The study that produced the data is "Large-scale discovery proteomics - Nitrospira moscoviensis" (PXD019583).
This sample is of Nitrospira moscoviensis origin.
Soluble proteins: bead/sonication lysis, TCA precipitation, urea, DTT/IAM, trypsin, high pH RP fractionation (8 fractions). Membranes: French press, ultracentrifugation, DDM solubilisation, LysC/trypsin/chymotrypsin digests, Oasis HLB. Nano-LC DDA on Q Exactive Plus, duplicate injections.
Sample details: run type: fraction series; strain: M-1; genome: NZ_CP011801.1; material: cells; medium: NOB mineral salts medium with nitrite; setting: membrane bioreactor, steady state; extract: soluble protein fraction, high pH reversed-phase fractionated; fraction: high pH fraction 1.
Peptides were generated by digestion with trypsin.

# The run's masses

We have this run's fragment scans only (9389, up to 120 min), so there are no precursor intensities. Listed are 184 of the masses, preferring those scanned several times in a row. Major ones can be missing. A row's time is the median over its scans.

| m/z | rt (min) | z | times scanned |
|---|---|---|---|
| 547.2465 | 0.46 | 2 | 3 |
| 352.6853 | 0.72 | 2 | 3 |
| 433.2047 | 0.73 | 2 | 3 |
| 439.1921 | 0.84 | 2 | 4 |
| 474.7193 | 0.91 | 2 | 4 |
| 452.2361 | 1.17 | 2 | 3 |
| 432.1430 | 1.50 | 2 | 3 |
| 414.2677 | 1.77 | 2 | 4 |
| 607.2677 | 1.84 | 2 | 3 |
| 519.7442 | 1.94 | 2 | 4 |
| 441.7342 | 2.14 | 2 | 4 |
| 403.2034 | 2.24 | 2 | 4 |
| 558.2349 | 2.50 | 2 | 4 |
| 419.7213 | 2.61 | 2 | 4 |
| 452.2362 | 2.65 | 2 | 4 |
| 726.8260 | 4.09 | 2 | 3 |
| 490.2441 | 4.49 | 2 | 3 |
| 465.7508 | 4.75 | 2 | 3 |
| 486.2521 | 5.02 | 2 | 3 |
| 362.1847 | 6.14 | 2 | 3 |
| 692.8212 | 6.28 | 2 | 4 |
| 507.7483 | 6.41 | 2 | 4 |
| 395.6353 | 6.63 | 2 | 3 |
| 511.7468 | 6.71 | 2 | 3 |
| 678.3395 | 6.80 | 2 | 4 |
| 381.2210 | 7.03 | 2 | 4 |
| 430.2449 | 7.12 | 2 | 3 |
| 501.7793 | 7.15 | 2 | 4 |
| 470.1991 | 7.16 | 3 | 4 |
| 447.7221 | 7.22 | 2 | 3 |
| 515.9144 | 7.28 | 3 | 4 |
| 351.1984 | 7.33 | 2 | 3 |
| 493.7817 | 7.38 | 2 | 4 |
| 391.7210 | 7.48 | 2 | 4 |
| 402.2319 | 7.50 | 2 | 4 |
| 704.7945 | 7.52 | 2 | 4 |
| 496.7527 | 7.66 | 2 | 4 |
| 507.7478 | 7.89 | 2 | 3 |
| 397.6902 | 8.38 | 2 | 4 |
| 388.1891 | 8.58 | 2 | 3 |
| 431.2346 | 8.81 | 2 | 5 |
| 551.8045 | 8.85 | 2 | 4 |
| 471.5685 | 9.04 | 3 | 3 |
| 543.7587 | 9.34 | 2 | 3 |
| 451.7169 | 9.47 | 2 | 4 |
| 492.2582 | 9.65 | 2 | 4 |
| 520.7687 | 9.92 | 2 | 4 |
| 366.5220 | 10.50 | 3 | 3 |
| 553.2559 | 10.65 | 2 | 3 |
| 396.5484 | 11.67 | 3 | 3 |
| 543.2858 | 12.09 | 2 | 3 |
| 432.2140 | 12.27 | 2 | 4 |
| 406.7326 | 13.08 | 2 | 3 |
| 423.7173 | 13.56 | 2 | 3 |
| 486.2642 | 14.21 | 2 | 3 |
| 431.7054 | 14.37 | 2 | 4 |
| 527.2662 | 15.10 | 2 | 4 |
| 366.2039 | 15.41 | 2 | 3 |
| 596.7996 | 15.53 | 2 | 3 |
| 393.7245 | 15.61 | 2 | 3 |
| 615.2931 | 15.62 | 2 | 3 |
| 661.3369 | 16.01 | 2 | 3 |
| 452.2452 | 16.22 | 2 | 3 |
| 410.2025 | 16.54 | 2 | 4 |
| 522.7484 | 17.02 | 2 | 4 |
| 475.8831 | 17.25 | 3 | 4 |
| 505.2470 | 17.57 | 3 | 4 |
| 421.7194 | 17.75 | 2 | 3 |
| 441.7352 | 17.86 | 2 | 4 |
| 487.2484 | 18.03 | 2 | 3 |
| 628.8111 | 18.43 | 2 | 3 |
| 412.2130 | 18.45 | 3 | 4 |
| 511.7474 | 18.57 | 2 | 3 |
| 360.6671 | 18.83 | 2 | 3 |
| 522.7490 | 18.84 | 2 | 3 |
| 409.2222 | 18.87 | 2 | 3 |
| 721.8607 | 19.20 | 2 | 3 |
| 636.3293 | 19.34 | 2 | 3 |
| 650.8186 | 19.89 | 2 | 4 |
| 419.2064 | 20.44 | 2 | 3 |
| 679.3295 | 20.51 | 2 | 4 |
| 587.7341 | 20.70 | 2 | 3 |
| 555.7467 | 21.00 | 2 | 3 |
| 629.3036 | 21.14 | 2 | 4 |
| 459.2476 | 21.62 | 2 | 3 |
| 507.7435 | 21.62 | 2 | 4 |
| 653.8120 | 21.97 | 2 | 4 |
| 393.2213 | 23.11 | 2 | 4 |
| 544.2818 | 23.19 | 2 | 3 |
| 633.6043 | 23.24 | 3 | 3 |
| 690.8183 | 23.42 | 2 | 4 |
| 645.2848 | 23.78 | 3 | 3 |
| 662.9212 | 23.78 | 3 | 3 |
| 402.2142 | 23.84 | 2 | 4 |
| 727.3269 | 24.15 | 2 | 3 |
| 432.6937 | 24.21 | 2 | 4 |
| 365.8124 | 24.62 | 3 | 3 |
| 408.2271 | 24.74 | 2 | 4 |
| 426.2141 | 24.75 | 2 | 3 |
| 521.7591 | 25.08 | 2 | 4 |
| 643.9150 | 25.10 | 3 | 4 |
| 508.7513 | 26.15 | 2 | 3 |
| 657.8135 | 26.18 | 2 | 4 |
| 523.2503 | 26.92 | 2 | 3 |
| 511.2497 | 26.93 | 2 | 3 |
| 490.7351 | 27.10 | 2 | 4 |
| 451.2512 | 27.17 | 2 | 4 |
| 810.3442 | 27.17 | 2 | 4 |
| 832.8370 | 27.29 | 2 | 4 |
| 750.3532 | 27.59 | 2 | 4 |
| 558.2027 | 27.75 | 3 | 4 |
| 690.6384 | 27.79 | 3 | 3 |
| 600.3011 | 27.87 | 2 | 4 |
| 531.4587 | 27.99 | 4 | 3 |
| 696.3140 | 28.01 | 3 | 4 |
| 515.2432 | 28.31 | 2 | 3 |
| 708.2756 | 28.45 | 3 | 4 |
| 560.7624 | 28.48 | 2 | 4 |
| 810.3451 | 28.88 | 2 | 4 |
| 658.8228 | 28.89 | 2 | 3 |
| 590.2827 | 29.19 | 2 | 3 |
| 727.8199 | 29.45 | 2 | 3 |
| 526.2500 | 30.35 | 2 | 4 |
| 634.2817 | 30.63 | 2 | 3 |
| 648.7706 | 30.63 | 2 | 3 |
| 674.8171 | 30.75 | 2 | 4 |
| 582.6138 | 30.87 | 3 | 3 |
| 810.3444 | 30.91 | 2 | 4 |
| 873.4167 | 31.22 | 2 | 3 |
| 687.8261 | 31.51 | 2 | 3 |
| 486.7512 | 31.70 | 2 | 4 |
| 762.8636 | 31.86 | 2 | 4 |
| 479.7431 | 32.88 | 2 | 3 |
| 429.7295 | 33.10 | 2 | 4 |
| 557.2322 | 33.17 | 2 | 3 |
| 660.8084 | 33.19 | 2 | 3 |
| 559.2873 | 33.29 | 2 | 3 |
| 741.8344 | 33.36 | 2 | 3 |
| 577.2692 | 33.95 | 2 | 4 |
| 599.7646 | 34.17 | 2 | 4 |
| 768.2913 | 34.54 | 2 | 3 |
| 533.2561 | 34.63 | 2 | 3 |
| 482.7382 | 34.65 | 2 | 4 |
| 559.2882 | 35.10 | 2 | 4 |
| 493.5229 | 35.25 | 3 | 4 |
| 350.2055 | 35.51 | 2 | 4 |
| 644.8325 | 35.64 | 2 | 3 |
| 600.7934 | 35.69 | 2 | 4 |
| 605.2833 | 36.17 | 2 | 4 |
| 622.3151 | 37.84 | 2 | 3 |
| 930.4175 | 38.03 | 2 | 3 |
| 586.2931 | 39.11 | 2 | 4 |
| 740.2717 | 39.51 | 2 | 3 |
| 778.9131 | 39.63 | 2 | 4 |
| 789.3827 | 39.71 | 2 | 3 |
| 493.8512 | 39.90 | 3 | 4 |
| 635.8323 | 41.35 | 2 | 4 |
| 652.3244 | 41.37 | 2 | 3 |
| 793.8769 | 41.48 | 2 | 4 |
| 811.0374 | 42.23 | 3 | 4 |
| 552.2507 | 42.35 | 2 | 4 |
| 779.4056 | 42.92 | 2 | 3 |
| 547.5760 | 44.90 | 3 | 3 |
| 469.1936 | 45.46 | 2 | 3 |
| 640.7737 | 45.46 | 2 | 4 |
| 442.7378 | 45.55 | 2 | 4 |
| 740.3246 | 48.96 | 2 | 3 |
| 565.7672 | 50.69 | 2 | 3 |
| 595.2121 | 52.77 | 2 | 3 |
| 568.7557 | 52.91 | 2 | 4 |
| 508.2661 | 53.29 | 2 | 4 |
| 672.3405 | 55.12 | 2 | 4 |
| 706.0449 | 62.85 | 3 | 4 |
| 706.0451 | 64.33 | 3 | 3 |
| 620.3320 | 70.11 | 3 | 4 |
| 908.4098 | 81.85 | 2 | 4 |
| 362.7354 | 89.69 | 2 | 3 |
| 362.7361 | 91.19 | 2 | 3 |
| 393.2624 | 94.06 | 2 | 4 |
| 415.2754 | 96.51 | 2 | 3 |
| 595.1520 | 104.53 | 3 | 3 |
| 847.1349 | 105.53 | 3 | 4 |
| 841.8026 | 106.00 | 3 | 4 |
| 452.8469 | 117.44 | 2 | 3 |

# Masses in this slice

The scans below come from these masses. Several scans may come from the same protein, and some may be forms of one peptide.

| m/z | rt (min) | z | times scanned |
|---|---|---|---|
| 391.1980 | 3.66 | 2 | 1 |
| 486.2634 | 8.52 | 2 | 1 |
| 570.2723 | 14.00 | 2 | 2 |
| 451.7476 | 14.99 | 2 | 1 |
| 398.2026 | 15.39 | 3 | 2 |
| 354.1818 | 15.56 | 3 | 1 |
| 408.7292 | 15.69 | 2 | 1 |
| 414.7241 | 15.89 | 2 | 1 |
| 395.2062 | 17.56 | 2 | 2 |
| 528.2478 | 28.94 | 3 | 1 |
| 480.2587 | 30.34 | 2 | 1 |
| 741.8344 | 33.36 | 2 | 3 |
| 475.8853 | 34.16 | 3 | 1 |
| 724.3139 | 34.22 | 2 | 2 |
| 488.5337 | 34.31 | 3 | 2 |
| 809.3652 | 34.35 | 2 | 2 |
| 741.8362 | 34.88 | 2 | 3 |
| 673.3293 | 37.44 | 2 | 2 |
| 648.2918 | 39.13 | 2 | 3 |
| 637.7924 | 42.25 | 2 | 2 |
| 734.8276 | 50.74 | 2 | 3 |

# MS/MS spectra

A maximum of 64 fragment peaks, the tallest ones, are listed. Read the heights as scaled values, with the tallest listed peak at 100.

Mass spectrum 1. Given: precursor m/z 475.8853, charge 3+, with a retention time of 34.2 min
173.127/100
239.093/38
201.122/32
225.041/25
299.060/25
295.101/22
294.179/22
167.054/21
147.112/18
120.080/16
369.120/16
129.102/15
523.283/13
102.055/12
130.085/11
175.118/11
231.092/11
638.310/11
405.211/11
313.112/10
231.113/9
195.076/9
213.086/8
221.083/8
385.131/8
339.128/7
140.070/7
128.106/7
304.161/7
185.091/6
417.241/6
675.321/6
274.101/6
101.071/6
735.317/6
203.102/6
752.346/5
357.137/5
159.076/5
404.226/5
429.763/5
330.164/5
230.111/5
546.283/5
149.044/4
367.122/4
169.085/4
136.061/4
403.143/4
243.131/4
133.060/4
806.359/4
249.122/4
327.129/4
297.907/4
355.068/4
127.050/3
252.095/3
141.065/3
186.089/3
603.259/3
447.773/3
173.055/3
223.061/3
Leading candidate: SLETGDANDTQFK - very high
From: Putative Nitrite oxidoreductase, membrane subunit (NITMOv2_3624, A0A0K2GGE5)
Ion assignments: imm. Q at 101.071 | imm. E at 102.055 | imm. F at 120.080 | y1-H2O at 129.102 | y1-NH3 at 130.085 | y1 at 147.112 | a2 at 173.127 | b2 at 201.122 | internal TGD at 274.101 | y2 at 294.179 | b3 at 330.164 | internal ETGD at 403.143 | y3-H2O at 404.226 | y3-NH3 at 405.211 | y4 at 523.283 | b6 at 603.259 | y5 at 638.310 | y6 at 752.346 | y7-NH3 at 806.359

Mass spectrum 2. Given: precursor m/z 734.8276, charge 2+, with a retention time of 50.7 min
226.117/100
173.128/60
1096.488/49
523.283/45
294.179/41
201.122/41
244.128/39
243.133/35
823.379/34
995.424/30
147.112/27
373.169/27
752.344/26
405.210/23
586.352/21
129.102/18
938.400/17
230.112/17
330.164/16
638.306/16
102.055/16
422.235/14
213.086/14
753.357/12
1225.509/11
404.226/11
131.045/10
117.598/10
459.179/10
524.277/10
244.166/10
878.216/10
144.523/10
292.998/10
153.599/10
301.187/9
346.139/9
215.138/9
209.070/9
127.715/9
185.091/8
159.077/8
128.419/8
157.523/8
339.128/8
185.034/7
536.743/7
Compared with scan 1, this peptide measures about 43.01 Da heavier. Recurring here: scan 1's y1, y2, y4, y5 and y6. Moved by the same mass: that scan's b2 to 244.128, b3 to 373.169.
Leading candidate: [Carbamyl]-SLETGDANDTQFK - high
From: Putative Nitrite oxidoreductase, membrane subunit (NITMOv2_3624, A0A0K2GGE5)
Ion assignments: imm. E at 102.055 | y1-H2O at 129.102 | b1 at 131.045 | y1 at 147.112 | internal TG at 159.077 | internal LE-CO at 215.138 | b2-H2O at 226.117 | internal TQ at 230.112 | internal LE at 243.133 | b2 at 244.128 | y2 at 294.179 | b3 at 373.169 | y3-H2O at 404.226 | y3-NH3 at 405.210 | y3 at 422.235 | internal NDTQ at 459.179 | y4 at 523.283 | y5 at 638.306 | y6 at 752.344 | y7 at 823.379 | y8 at 938.400 | y9 at 995.424 | y10 at 1096.488 | y11 at 1225.509

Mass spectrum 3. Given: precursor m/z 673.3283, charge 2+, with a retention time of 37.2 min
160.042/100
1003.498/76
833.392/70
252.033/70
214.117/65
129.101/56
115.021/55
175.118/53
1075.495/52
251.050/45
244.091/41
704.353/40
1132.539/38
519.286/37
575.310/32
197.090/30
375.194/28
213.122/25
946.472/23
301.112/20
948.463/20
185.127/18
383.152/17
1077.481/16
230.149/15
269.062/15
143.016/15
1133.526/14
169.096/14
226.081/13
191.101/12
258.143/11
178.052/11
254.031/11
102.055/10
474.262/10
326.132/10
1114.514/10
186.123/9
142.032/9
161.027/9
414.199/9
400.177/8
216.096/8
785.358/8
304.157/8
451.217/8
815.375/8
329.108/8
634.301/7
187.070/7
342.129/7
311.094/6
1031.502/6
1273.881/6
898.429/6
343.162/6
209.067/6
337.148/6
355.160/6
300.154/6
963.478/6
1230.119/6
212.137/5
Leading candidate: VNEGLEETVAER - very high
From: Oxygen sensor histidine kinase NreB (NITMOv2_4037, A0A0K2GHM4)
Ion assignments: imm. E at 102.055 | y1 at 175.118 | a2 at 186.123 | b2-NH3 at 197.090 | b2 at 214.117 | internal EGL at 300.154 | internal NEG at 301.112 | y2 at 304.157 | b3-NH3 at 326.132 | b3 at 343.162 | y3 at 375.194 | b4-NH3 at 383.152 | b4 at 400.177 | y4 at 474.262 | y5 at 575.310 | y6 at 704.353 | y7-H2O at 815.375 | y7 at 833.392 | y8 at 946.472 | y9 at 1003.498 | y10-H2O at 1114.514 | y10 at 1132.539

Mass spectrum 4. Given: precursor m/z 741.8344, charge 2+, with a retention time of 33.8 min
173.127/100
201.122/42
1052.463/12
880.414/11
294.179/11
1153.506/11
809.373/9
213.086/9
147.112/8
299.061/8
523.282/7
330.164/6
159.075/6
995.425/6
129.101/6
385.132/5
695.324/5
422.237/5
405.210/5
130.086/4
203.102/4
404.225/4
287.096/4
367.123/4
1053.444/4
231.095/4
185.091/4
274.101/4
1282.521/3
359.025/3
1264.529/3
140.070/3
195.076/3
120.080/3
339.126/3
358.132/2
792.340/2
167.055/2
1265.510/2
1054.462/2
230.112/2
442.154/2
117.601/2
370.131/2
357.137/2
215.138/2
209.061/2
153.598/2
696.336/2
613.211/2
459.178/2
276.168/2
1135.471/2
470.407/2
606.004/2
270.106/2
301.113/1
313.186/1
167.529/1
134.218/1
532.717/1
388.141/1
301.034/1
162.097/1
Compared with scan 1, the neutral mass is about 57.02 Da heavier. Shared peaks include that scan's b2, b3, y1, y2 and y4. Moved by the same mass: that scan's y6 to 809.373.
Leading candidate: SLETGDAND[Carbamidomethyl]TQFK - moderate
From: Putative Nitrite oxidoreductase, membrane subunit (NITMOv2_3624, A0A0K2GGE5), if the peptide is right
Ion assignments: imm. F at 120.080 | y1-H2O at 129.101 | y1-NH3 at 130.086 | y1 at 147.112 | internal TG at 159.075 | a2 at 173.127 | b2 at 201.122 | internal ET-CO at 203.102 | internal ET-H2O at 213.086 | internal TQ at 230.112 | internal ET at 231.095 | internal D[Carbamidomethyl]T at 274.101 | y2-H2O at 276.168 | internal ND[Carbamidomethyl] at 287.096 | y2 at 294.179 | internal DAN at 301.113 | b3 at 330.164 | internal AND[Carbamidomethyl] at 358.132 | internal ND[Carbamidomethyl]T-H2O at 370.131 | internal ND[Carbamidomethyl]T at 388.141 | y3-H2O at 404.225 | y3-NH3 at 405.210 | y3 at 422.237 | internal AND[Carbamidomethyl]T at 459.178 | y4 at 523.282 | y6-NH3 at 792.340 | y6 at 809.373 | y7 at 880.414 | y9 at 1052.463 | y10 at 1153.506 | y11-H2O at 1264.529 | y11-NH3 at 1265.510

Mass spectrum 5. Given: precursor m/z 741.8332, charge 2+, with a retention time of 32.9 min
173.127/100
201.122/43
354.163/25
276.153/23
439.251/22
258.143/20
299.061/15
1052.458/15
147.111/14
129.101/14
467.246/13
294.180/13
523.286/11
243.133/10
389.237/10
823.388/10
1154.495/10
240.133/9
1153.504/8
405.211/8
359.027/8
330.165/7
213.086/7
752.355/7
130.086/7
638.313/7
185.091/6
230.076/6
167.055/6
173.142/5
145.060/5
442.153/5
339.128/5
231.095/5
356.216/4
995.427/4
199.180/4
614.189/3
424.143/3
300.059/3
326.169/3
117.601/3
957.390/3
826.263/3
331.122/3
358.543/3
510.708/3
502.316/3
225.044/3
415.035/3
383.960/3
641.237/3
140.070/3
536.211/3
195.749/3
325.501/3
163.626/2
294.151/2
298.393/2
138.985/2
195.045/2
Relative to scan 1, this peptide measures about 57.02 Da heavier. The peaks in common include scan 1's b2, b3, y1, y2, y4, y5 and y6.
Leading candidate: SLETGD[Carbamidomethyl]ANDTQFK - high
From: Putative Nitrite oxidoreductase, membrane subunit (NITMOv2_3624, A0A0K2GGE5)
Ion assignments: y1-H2O at 129.101 | y1-NH3 at 130.086 | y1 at 147.111 | a2 at 173.127 | b2 at 201.122 | internal ET-H2O at 213.086 | internal GD[Carbamidomethyl] at 230.076 | internal ET at 231.095 | internal LE at 243.133 | y2 at 294.180 | b3 at 330.165 | internal TGD[Carbamidomethyl] at 331.122 | y3-NH3 at 405.211 | y4 at 523.286 | y5 at 638.313 | y6 at 752.355 | y7 at 823.388 | y8 at 995.427 | y9 at 1052.458 | y10 at 1153.504

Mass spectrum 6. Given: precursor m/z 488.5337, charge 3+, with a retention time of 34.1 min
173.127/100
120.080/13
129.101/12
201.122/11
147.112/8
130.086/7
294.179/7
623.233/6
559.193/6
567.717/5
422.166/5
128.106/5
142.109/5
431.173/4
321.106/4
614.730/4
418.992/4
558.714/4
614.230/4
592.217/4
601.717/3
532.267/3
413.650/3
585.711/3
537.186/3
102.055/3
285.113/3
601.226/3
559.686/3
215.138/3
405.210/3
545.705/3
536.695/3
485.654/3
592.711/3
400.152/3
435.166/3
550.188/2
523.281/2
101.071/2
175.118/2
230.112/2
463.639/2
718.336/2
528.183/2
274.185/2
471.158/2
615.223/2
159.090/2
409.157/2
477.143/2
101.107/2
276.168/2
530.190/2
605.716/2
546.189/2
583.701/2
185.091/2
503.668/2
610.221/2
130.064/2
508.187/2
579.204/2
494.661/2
Leading candidate: SLETGDANDTQFK and a calcium ion in place of two protons (+37.947 Da), position not fixed by the fragments - low
From: Putative Nitrite oxidoreductase, membrane subunit (NITMOv2_3624, A0A0K2GGE5), if the peptide is right
Ion assignments: imm. Q at 101.071 | imm. K at 101.107 | imm. E at 102.055 | imm. F at 120.080 | y1-H2O at 129.101 | y1-NH3 at 130.086 | y1 at 147.112 | a2 at 173.127 | b2 at 201.122 | internal TQ at 230.112 | y2-H2O at 276.168 | y2 at 294.179 | y3-NH3 at 405.210 | y9-H2O++ at 508.187 | y4 at 523.281 | y10-H2O++ at 558.714 | y10++ at 567.717 | y11-H2O++ at 623.233

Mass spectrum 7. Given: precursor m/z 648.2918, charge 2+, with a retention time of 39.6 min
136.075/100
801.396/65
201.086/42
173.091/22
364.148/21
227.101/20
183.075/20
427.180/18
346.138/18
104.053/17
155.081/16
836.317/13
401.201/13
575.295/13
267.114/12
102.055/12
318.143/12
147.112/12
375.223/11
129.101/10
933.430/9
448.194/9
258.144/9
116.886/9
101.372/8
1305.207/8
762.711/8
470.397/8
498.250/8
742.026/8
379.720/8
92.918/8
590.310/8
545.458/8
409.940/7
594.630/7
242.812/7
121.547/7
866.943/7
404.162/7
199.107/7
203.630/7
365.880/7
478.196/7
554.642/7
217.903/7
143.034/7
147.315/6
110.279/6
Leading candidate: EAYMPEAEVEK - very high
From: Putative Quinol-cytochrome c reductase, FeS subunit, modulated with PRC-barrel (Modular protein) (NITMOv2_0734, A0A0K2G8A8)
Ion assignments: a1 at 102.055 | imm. M at 104.053 | y1-H2O at 129.101 | imm. Y at 136.075 | y1 at 147.112 | a2 at 173.091 | b2-H2O at 183.075 | internal PE-CO at 199.107 | b2 at 201.086 | internal PE at 227.101 | y2-H2O at 258.144 | b3-H2O at 346.138 | b3 at 364.148 | y3 at 375.223 | y7++ at 401.201 | internal PEAE at 427.180 | y5 at 575.295 | y7 at 801.396

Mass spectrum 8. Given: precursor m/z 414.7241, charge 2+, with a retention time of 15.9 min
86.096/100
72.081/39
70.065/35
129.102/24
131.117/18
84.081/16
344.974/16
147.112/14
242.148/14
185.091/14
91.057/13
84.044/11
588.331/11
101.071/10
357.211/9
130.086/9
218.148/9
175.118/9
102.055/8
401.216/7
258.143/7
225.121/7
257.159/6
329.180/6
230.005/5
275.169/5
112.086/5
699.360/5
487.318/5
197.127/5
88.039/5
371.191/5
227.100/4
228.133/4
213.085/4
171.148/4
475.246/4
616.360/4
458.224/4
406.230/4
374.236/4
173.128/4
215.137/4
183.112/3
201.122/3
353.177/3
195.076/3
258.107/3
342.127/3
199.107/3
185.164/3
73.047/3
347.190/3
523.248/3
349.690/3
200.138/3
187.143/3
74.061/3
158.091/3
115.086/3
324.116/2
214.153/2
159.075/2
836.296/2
Leading candidate: DPELVQK - very high
From: Uncharacterized protein (NITMOv2_0810, A0A0K2G8H9)
Ion assignments: imm. P at 70.065 | imm. V at 72.081 | imm. E-H2O at 84.044 | imm. K-NH3 at 84.081 | imm. L/I at 86.096 | a1 at 88.039 | imm. Q at 101.071 | imm. E at 102.055 | y1-H2O at 129.102 | y1-NH3 at 130.086 | y1 at 147.112 | a2 at 185.091 | b2-H2O at 195.076 | internal PE-CO at 199.107 | internal VQ-CO at 200.138 | b2 at 213.085 | internal PE at 227.100 | internal VQ at 228.133 | y2-H2O at 257.159 | y2-NH3 at 258.143 | y2 at 275.169 | b3-H2O at 324.116 | b3 at 342.127 | y6++ at 357.211 | y3 at 374.236 | y4 at 487.318 | y5 at 616.360

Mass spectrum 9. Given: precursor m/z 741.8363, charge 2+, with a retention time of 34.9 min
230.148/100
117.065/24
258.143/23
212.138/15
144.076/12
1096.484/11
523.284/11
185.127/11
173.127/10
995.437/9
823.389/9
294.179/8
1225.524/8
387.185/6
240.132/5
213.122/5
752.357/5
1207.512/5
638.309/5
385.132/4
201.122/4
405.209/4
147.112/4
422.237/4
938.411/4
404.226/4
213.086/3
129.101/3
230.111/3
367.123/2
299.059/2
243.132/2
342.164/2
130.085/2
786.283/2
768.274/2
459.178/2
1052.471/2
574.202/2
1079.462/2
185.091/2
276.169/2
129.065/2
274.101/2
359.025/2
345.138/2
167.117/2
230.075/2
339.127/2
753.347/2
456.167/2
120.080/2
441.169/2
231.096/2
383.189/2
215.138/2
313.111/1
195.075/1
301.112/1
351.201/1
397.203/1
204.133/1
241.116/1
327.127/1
The same precursor as scan 5, but 2 min later. A modification may sit on another residue here, which would move the fragments between the two sites. Shared peaks include scan 5's y1, y2, y4, y5, y6 and y7.
Leading candidate: [Carbamidomethyl]-SLETGDANDTQFK - moderate
From: Putative Nitrite oxidoreductase, membrane subunit (NITMOv2_3624, A0A0K2GGE5), if the peptide is right
Ion assignments: a1 at 117.065 | imm. F at 120.080 | y1-H2O at 129.101 | y1-NH3 at 130.085 | y1 at 147.112 | internal ET-H2O at 213.086 | internal LE-CO at 215.138 | internal ND at 230.075 | internal TQ at 230.111 | a2 at 230.148 | internal ET at 231.096 | b2-H2O at 240.132 | internal LE at 243.132 | b2 at 258.143 | internal TGD at 274.101 | y2-H2O at 276.169 | y2 at 294.179 | internal DAN at 301.112 | internal DTQ-H2O at 327.127 | internal DTQ at 345.138 | b3 at 387.185 | y3-H2O at 404.226 | y3-NH3 at 405.209 | y3 at 422.237 | internal NDTQ at 459.178 | y4 at 523.284 | y5 at 638.309 | y6 at 752.357 | y7 at 823.389 | y8 at 938.411 | y9 at 995.437 | y10-NH3 at 1079.462 | y10 at 1096.484 | y11-H2O at 1207.512 | y11 at 1225.524

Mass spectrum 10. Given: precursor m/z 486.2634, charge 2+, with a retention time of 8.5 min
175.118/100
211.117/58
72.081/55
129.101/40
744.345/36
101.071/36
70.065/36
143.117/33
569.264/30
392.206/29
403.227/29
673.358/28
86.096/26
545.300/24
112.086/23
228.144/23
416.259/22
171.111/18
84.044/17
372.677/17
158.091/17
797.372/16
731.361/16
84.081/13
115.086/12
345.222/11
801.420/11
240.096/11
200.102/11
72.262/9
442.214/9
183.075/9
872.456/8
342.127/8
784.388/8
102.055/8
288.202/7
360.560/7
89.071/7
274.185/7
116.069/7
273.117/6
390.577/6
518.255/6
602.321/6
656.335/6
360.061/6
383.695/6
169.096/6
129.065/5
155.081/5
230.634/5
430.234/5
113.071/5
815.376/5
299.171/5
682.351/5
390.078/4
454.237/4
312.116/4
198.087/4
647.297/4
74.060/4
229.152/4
Leading candidate: VAQQEAAVR - very high
From: Putative Acriflavine resistance protein acrA (NITMOv2_0595, A0A0K2G7T2)
Ion assignments: imm. V at 72.081 | imm. E-H2O at 84.044 | imm. Q at 101.071 | imm. E at 102.055 | imm. R-NH3 at 112.086 | a2 at 143.117 | y1-NH3 at 158.091 | b2 at 171.111 | y1 at 175.118 | y2 at 274.185 | b3 at 299.171 | y3 at 345.222 | y7-H2O++ at 392.206 | y4 at 416.259 | y5 at 545.300 | y6-NH3 at 656.335 | y6 at 673.358 | y7-NH3 at 784.388 | y7 at 801.420 | y8 at 872.456
Likely interfering peptide: ARPEDIDR [z=2] - b2 at 228.144 | y3 at 403.227 | b4 at 454.237 | y4 at 518.255 | b5 at 569.264 | y5 at 647.297 | b6 at 682.351 | y6 at 744.345 | b7 at 797.372

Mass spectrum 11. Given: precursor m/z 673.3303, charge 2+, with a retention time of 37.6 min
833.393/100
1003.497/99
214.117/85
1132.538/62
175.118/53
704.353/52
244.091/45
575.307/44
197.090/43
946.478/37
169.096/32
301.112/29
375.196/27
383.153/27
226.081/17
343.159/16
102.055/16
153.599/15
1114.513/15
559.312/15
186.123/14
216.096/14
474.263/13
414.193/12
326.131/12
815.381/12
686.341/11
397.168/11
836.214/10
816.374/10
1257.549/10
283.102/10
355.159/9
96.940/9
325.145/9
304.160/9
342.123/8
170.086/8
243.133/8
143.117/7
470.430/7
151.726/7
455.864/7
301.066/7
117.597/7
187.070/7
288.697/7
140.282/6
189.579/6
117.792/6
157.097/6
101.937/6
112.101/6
Same precursor as scan 3 and at about the same time. The peaks in common include scan 3's y3, y4, y5, y6, y7, y8, y9 and y10.
Leading candidate: VNEGLEETVAER - very high
From: Oxygen sensor histidine kinase NreB (NITMOv2_4037, A0A0K2GHM4)
Ion assignments: imm. E at 102.055 | y1 at 175.118 | a2 at 186.123 | internal EG at 187.070 | b2-NH3 at 197.090 | b2 at 214.117 | internal NE-CO at 216.096 | internal NE-H2O at 226.081 | internal LE at 243.133 | internal NE at 244.091 | internal NEG-H2O at 283.102 | internal NEG at 301.112 | y2 at 304.160 | b3-H2O at 325.145 | b3-NH3 at 326.131 | b3 at 343.159 | y3 at 375.196 | b4-NH3 at 383.153 | internal NEGL at 414.193 | y4 at 474.263 | y5 at 575.307 | y6-H2O at 686.341 | y6 at 704.353 | y7-H2O at 815.381 | y7-NH3 at 816.374 | y7 at 833.393 | y8 at 946.478 | y9 at 1003.497 | y10 at 1132.538

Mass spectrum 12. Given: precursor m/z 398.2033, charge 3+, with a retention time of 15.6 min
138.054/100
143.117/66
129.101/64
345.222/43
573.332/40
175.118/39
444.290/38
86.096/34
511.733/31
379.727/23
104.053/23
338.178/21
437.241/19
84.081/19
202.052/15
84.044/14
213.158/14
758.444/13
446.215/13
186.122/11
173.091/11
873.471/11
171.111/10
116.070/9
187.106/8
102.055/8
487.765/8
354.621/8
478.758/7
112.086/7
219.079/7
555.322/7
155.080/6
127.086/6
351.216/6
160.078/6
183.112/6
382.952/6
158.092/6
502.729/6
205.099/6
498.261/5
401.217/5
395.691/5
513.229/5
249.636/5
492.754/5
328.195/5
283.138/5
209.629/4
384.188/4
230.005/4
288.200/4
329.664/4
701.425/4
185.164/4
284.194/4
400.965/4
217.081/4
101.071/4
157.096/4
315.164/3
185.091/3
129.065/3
Leading candidate: AM[Oxidation]TN[Deamidated]GKEVGLR - very high
From: Putative Nitrite oxidoreductase, membrane subunit (NITMOv2_3624, A0A0K2GGE5)
Ion assignments: imm. E-H2O at 84.044 | imm. K-NH3 at 84.081 | imm. L/I at 86.096 | imm. E at 102.055 | imm. M at 104.053 | imm. R-NH3 at 112.086 | b2-CH4SO at 155.080 | y1-NH3 at 158.092 | y1 at 175.118 | b2 at 219.079 | y2 at 288.200 | internal GKE at 315.164 | y3-NH3 at 328.195 | y3 at 345.222 | y6++ at 351.216 | y7++ at 379.727 | y8++ at 437.241 | y4 at 444.290 | y9-H2O++ at 478.758 | y9++ at 487.765 | y5-H2O at 555.322 | y5 at 573.332 | y6 at 701.425 | y7 at 758.444 | y8 at 873.471

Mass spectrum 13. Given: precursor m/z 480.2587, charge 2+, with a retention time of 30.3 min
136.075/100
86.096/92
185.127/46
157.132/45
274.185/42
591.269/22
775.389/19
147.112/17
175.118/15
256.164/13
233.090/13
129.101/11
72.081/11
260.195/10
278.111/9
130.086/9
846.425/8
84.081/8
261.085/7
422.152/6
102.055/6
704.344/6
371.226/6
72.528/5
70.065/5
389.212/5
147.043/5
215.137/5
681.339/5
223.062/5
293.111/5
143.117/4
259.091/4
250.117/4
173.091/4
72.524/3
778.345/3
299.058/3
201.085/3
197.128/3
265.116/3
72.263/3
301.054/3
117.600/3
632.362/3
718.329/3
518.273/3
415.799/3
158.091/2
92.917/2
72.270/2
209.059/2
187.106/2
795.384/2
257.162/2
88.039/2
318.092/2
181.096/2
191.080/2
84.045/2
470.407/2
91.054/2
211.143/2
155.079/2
Leading candidate: LAAISDDVR - very high
From: Oxygen sensor histidine kinase NreB (NITMOv2_4037, A0A0K2GHM4)
Ion assignments: imm. V at 72.081 | imm. L/I at 86.096 | imm. D at 88.039 | a2 at 157.132 | y1-NH3 at 158.091 | y1 at 175.118 | b2 at 185.127 | b3 at 256.164 | y2-NH3 at 257.162 | y2 at 274.185 | internal SDD at 318.092 | y3 at 389.212 | y5 at 591.269 | y7 at 775.389 | y8 at 846.425

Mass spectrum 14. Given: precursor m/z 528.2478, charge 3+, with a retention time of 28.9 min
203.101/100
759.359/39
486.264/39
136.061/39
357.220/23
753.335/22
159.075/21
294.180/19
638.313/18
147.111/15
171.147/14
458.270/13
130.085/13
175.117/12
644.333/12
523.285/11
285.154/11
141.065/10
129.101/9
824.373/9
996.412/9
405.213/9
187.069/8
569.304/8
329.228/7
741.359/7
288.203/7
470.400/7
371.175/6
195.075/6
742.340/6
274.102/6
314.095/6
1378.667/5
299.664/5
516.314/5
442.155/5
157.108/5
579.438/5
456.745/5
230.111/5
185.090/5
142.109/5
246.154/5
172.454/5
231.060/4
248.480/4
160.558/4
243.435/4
Against scan 1, the neutral mass is about 157.09 Da heavier. Recurring here: scan 1's y1, y2, y4 and y5.
Leading candidate: RSLETGDAN[Deamidated]DTQFK - very high
From: Putative Nitrite oxidoreductase, membrane subunit (NITMOv2_3624, A0A0K2GGE5)
Ion assignments: y1-H2O at 129.101 | y1-NH3 at 130.085 | internal TG-H2O at 141.065 | y1 at 147.111 | internal TG at 159.075 | internal DA at 187.069 | internal TQ at 230.111 | internal N[Deamidated]D at 231.060 | internal TGD at 274.102 | b5-H2O++ at 285.154 | y2 at 294.180 | a3 at 329.228 | b3 at 357.220 | b7-H2O++ at 371.175 | y3-NH3 at 405.213 | a4 at 458.270 | b4 at 486.264 | y4 at 523.285 | b5-H2O at 569.304 | y5 at 638.313 | b6 at 644.333 | y6 at 753.335 | b7 at 759.359 | y7 at 824.373 | y9 at 996.412

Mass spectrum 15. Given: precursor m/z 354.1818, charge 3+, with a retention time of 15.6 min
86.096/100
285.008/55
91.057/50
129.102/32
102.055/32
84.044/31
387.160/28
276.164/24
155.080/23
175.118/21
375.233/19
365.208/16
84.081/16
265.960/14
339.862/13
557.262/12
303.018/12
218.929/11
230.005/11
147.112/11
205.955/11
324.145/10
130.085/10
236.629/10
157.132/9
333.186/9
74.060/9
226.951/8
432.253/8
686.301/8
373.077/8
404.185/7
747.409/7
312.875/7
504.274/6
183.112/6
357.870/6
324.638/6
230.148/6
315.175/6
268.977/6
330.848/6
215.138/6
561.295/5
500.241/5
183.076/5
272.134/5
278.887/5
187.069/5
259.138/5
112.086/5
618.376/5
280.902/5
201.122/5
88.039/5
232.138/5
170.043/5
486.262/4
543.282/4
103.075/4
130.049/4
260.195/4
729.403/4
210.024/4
Leading candidate: DRDIGEVTR - very high
From: Putative Quinol-cytochrome c reductase, FeS subunit, modulated with PRC-barrel (Modular protein) (NITMOv2_0734, A0A0K2G8A8)
Ion assignments: imm. T at 74.060 | imm. E-H2O at 84.044 | imm. L/I at 86.096 | a1 at 88.039 | imm. E at 102.055 | imm. R-NH3 at 112.086 | y1 at 175.118 | y2-NH3 at 259.138 | b2 at 272.134 | y2 at 276.164 | y3 at 375.233 | b3 at 387.160 | y4-H2O at 486.262 | b4 at 500.241 | y4 at 504.274 | y5-H2O at 543.282 | b5 at 557.262 | y5 at 561.295 | b6 at 686.301

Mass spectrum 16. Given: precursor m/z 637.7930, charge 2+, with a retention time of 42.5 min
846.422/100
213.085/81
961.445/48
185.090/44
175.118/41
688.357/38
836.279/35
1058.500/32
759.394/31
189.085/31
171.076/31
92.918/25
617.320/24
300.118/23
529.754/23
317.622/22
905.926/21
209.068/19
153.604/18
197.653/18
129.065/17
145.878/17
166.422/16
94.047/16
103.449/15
Leading candidate: TDPDSAADDVLR - very high
From: Glycoside hydrolase, family 57 (NITMOv2_3743, A0A0K2GH10)
Ion assignments: y1 at 175.118 | internal DP-CO at 185.090 | a2 at 189.085 | internal DP at 213.085 | internal PDS at 300.118 | y10++ at 529.754 | y5 at 617.320 | y6 at 688.357 | y7 at 759.394 | y8 at 846.422 | y9 at 961.445 | y10 at 1058.500

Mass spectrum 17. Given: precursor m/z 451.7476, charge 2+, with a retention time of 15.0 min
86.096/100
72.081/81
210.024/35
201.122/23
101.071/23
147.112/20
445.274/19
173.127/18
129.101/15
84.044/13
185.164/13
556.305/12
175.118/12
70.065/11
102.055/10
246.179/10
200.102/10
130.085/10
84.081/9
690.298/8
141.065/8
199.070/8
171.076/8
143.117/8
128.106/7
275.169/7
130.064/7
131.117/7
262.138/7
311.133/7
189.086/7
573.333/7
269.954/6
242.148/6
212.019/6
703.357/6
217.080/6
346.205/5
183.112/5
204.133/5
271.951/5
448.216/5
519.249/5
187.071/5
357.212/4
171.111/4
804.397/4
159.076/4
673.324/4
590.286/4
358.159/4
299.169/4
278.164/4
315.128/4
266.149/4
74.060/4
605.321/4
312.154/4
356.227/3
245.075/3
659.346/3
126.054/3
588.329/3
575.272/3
Leading candidate: ESLQAQVK - very high
From: Putative Acriflavine resistance protein acrA (NITMOv2_0595, A0A0K2G7T2)
Ion assignments: imm. V at 72.081 | imm. E-H2O at 84.044 | imm. K-NH3 at 84.081 | imm. L/I at 86.096 | imm. Q at 101.071 | a1 at 102.055 | y1-H2O at 129.101 | y1-NH3 at 130.085 | y1 at 147.112 | internal SL-CO at 173.127 | internal SL-H2O at 183.112 | a2 at 189.086 | b2-H2O at 199.070 | internal QA at 200.102 | internal SL at 201.122 | b2 at 217.080 | internal LQ at 242.148 | y2 at 246.179 | internal AQV at 299.169 | b3-H2O at 312.154 | y3-H2O at 356.227 | y3-NH3 at 357.212 | y4 at 445.274 | y5-NH3 at 556.305 | y5 at 573.333
Likely interfering peptide: ADQAAWDK [z=2] - b2 at 187.071 | y2 at 262.138 | b3 at 315.128 | y3 at 448.216 | y4 at 519.249 | y5 at 590.286

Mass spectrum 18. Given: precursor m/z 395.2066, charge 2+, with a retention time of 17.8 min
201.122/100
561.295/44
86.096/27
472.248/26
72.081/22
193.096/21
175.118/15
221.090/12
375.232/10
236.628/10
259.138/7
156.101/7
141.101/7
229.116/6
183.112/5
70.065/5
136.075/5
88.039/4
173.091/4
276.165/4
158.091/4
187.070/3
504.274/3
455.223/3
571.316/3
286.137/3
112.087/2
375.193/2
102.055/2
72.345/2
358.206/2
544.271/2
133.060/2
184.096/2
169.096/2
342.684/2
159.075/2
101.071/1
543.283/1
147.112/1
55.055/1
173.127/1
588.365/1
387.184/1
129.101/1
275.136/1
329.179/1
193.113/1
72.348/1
Against scan 15, this peptide measures about 271.12 Da lighter. Recurring here: that scan's y1, y2, y3, y4 and y5. Shifted by that mass: scan 15's b4 to 229.116 (b2 here), b5 to 286.137 (b3 here).
Leading candidate: DIGEVTR - high
From: Putative Quinol-cytochrome c reductase, FeS subunit, modulated with PRC-barrel (Modular protein) (NITMOv2_0734, A0A0K2G8A8)
Ion assignments: imm. V at 72.081 | imm. L/I at 86.096 | a1 at 88.039 | imm. E at 102.055 | imm. R-NH3 at 112.087 | y1-NH3 at 158.091 | internal GE-CO at 159.075 | y1 at 175.118 | internal GE at 187.070 | a2 at 201.122 | b2 at 229.116 | y2-NH3 at 259.138 | y2 at 276.165 | b3 at 286.137 | y6-NH3++ at 329.179 | y3-NH3 at 358.206 | y3 at 375.232 | internal GEVT at 387.184 | y4 at 504.274 | y5-H2O at 543.283 | y5-NH3 at 544.271 | y5 at 561.295

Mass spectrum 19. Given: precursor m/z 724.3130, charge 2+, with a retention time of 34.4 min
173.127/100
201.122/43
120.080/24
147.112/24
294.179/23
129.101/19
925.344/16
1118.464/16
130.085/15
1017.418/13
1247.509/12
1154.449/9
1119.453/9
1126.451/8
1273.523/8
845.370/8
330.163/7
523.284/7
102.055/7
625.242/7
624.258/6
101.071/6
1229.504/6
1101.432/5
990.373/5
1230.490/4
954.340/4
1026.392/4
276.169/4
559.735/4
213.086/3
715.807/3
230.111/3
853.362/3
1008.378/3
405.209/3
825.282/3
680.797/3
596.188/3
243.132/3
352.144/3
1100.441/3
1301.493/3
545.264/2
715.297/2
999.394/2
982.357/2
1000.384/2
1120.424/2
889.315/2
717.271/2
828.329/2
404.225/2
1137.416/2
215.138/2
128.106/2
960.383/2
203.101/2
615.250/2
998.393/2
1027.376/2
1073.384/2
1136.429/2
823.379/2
Relative to scan 1, the neutral mass is about 21.98 Da heavier. The peaks in common include that scan's b2, b3, y1, y2 and y4. Shifted by that mass: scan 1's b6 to 625.242.
Leading candidate: SLETGDANDTQFK plus a sodium ion in place of a proton (+21.982 Da), site not determined - high
From: Putative Nitrite oxidoreductase, membrane subunit (NITMOv2_3624, A0A0K2GGE5)
Ion assignments: imm. Q at 101.071 | imm. E at 102.055 | imm. F at 120.080 | y1-H2O at 129.101 | y1-NH3 at 130.085 | y1 at 147.112 | a2 at 173.127 | b2 at 201.122 | internal LE-CO at 215.138 | internal TQ at 230.111 | internal LE at 243.132 | y2-H2O at 276.169 | y2 at 294.179 | b3 at 330.163 | y3-H2O at 404.225 | y3-NH3 at 405.209 | y4 at 523.284 | y10++ at 559.735 | y11-H2O++ at 615.250 | y11++ at 624.258 | b6 at 625.242 | y12++ at 680.797 | prec-NH3++ at 715.807 | b9 at 925.344 | a10 at 998.393 | y9-NH3 at 1000.384 | b10-H2O at 1008.378 | y9 at 1017.418 | b10 at 1026.392 | y10-NH3 at 1101.432 | y10 at 1118.464 | a11 at 1126.451 | b11-H2O at 1136.429 | b11-NH3 at 1137.416 | b11 at 1154.449 | y11-H2O at 1229.504 | y11-NH3 at 1230.490 | y11 at 1247.509

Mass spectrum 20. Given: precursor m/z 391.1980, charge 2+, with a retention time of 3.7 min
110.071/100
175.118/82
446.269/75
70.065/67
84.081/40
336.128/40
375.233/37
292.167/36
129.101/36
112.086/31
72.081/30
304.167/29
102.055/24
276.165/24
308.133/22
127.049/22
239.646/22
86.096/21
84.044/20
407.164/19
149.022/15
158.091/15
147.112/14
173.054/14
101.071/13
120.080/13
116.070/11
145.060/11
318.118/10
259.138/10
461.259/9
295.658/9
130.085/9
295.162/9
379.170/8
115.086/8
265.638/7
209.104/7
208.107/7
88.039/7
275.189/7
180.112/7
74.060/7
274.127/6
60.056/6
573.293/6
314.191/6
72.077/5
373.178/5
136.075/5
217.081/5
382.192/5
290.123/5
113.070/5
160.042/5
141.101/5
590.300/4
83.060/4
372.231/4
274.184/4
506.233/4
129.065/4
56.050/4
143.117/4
Leading candidate: [Gln->pyro-Glu]-QSHAVTR - very high
From: CopG family transcriptional regulator (NITMOv2_3938, A0A0K2GH82)
Ion assignments: imm. V at 72.081 | imm. T at 74.060 | a1 at 84.044 | imm. Q at 101.071 | imm. H at 110.071 | imm. R-NH3 at 112.086 | y1-NH3 at 158.091 | y1 at 175.118 | internal HA at 209.104 | y2-NH3 at 259.138 | y2 at 276.165 | y5++ at 292.167 | a3 at 308.133 | b3-H2O at 318.118 | b3 at 336.128 | y3 at 375.233 | a4 at 379.170 | prec-H2O++ at 382.192 | b4 at 407.164 | y4 at 446.269 | b5 at 506.233

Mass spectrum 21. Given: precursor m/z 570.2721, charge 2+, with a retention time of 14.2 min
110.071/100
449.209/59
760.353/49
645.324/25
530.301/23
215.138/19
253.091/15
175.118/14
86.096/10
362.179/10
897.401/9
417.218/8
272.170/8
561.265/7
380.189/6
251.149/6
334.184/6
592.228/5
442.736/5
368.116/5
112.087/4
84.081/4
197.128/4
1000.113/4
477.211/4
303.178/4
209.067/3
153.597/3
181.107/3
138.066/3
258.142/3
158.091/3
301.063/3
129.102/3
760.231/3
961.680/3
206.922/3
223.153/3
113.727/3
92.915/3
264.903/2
Leading candidate: ELHDDINQR - very high
From: Oxygen sensor histidine kinase NreB (NITMOv2_4037, A0A0K2GHM4)
Ion assignments: imm. L/I at 86.096 | imm. H at 110.071 | imm. R-NH3 at 112.087 | y1-NH3 at 158.091 | y1 at 175.118 | a2 at 215.138 | internal LH-CO at 223.153 | internal LH at 251.149 | internal HD at 253.091 | y2 at 303.178 | b3-H2O at 362.179 | internal HDD at 368.116 | b3 at 380.189 | y3 at 417.218 | y7++ at 449.209 | b4-H2O at 477.211 | y4 at 530.301 | prec-H2O++ at 561.265 | b5-H2O at 592.228 | y5 at 645.324 | y6 at 760.353 | y7 at 897.401

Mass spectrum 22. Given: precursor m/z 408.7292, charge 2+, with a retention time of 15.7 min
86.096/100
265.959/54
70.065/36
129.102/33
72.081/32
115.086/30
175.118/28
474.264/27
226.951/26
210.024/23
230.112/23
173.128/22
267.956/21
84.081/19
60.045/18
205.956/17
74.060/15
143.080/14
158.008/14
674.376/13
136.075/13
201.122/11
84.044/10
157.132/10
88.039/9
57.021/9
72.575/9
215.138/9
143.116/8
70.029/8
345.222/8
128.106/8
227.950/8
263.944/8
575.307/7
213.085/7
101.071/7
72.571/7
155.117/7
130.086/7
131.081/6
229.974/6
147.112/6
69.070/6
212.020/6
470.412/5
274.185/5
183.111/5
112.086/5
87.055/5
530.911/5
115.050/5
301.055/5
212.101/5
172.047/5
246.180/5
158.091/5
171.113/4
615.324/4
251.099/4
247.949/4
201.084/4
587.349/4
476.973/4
Leading candidate: AASIEAVR - very high
From: Putative Type IV pilus biogenesis protein PilO (NITMOv2_1244, A0A0K2GAP1)
Ion assignments: imm. S at 60.045 | imm. V at 72.081 | imm. E-H2O at 84.044 | imm. L/I at 86.096 | imm. R-NH3 at 112.086 | a2 at 115.086 | b2 at 143.080 | y1-NH3 at 158.091 | y1 at 175.118 | b3-H2O at 212.101 | b3 at 230.112 | y2 at 274.185 | y3 at 345.222 | y4 at 474.264 | y5 at 587.349 | y6 at 674.376

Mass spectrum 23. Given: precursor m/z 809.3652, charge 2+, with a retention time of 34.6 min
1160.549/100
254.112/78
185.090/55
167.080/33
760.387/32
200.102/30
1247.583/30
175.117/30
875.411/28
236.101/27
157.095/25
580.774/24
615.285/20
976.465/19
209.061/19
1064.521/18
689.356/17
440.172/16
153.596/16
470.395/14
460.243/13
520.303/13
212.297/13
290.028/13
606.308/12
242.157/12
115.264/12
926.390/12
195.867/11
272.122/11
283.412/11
Leading candidate: ADPSSPSTDATQGLDR - very high
From: Putative Polysaccharide biosynthesis protein (NITMOv2_3318, A0A0K2GFI2)
Ion assignments: internal PS-CO at 157.095 | internal PS-H2O at 167.080 | y1 at 175.117 | internal PS at 185.090 | internal PSS-H2O at 254.112 | internal PSS at 272.122 | b5-H2O at 440.172 | y4 at 460.243 | y11++ at 580.774 | y12-H2O++ at 615.285 | y6 at 689.356 | y7 at 760.387 | y8 at 875.411 | y9 at 976.465 | y11 at 1160.549 | y12 at 1247.583

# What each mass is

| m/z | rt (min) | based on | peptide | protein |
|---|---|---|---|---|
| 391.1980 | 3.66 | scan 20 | [Gln->pyro-Glu]-QSHAVTR | CopG family transcriptional regulator (A0A0K2GH82) |
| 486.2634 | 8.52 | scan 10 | VAQQEAAVR | Putative Acriflavine resistance protein acrA (A0A0K2G7T2) |
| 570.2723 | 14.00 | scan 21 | ELHDDINQR | Oxygen sensor histidine kinase NreB (A0A0K2GHM4) |
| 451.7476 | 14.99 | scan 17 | ESLQAQVK | Putative Acriflavine resistance protein acrA (A0A0K2G7T2) |
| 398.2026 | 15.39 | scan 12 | AM[Oxidation]TN[Deamidated]GKEVGLR | Putative Nitrite oxidoreductase, membrane subunit (A0A0K2GGE5) |
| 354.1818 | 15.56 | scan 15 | DRDIGEVTR | Putative Quinol-cytochrome c reductase, FeS subunit, modulated with PRC-barrel (Modular protein) (A0A0K2G8A8) |
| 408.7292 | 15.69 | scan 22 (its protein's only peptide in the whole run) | AASIEAVR | Putative Type IV pilus biogenesis protein PilO (A0A0K2GAP1) (rests on one peptide) |
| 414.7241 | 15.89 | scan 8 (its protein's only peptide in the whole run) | DPELVQK | Uncharacterized protein (A0A0K2G8H9) (rests on one peptide) |
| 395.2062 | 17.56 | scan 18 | DIGEVTR | Putative Quinol-cytochrome c reductase, FeS subunit, modulated with PRC-barrel (Modular protein) (A0A0K2G8A8) |
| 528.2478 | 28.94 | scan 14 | RSLETGDAN[Deamidated]DTQFK | Putative Nitrite oxidoreductase, membrane subunit (A0A0K2GGE5) |
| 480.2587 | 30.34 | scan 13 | LAAISDDVR | Oxygen sensor histidine kinase NreB (A0A0K2GHM4) |
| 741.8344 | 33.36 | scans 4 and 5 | SLETGD[Carbamidomethyl]ANDTQFK | Putative Nitrite oxidoreductase, membrane subunit (A0A0K2GGE5) |
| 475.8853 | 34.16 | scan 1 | SLETGDANDTQFK | Putative Nitrite oxidoreductase, membrane subunit (A0A0K2GGE5) |
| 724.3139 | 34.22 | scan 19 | SLETGDANDTQFK plus a sodium ion in place of a proton (+21.982 Da), site not determined | Putative Nitrite oxidoreductase, membrane subunit (A0A0K2GGE5) |
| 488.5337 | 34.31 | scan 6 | SLETGDANDTQFK with a calcium ion in place of two protons (+37.947 Da); the site is not settled (only a guess) | Putative Nitrite oxidoreductase, membrane subunit (A0A0K2GGE5), if the peptide is right |
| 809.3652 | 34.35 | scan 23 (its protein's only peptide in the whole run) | ADPSSPSTDATQGLDR | Putative Polysaccharide biosynthesis protein (A0A0K2GFI2) (rests on one peptide) |
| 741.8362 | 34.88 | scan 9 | [Carbamidomethyl]-SLETGDANDTQFK (uncertain) | Putative Nitrite oxidoreductase, membrane subunit (A0A0K2GGE5), if the peptide is right |
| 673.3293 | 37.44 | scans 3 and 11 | VNEGLEETVAER | Oxygen sensor histidine kinase NreB (A0A0K2GHM4) |
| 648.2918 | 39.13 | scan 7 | EAYMPEAEVEK | Putative Quinol-cytochrome c reductase, FeS subunit, modulated with PRC-barrel (Modular protein) (A0A0K2G8A8) |
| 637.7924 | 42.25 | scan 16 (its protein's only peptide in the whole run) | TDPDSAADDVLR | Glycoside hydrolase, family 57 (A0A0K2GH10) (rests on one peptide) |
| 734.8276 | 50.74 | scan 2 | [Carbamyl]-SLETGDANDTQFK | Putative Nitrite oxidoreductase, membrane subunit (A0A0K2GGE5) |

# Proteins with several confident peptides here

- Scans 1, 2, 5, 12, 14 and 19: 3 peptides of Putative Nitrite oxidoreductase, membrane subunit (NITMOv2_3624, A0A0K2GGE5). These scans cover residues 91-101 and 270-283 of its 316 residues. Scans 4, 6 and 9 may belong here too.
- Scans 3, 11, 13 and 21: 3 peptides of Oxygen sensor histidine kinase NreB (NITMOv2_4037, A0A0K2GHM4). These scans cover residues 114-125, 299-307 and 340-348 of its 504 residues.
- Scans 7, 15 and 18: 3 peptides of Putative Quinol-cytochrome c reductase, FeS subunit, modulated with PRC-barrel (Modular protein) (NITMOv2_0734, A0A0K2G8A8). These scans cover residues 15-23 and 181-191 of its 312 residues.
- Scans 10 and 17: 2 peptides of Putative Acriflavine resistance protein acrA (NITMOv2_0595, A0A0K2G7T2). These scans cover residues 123-131 and 169-176 of its 395 residues.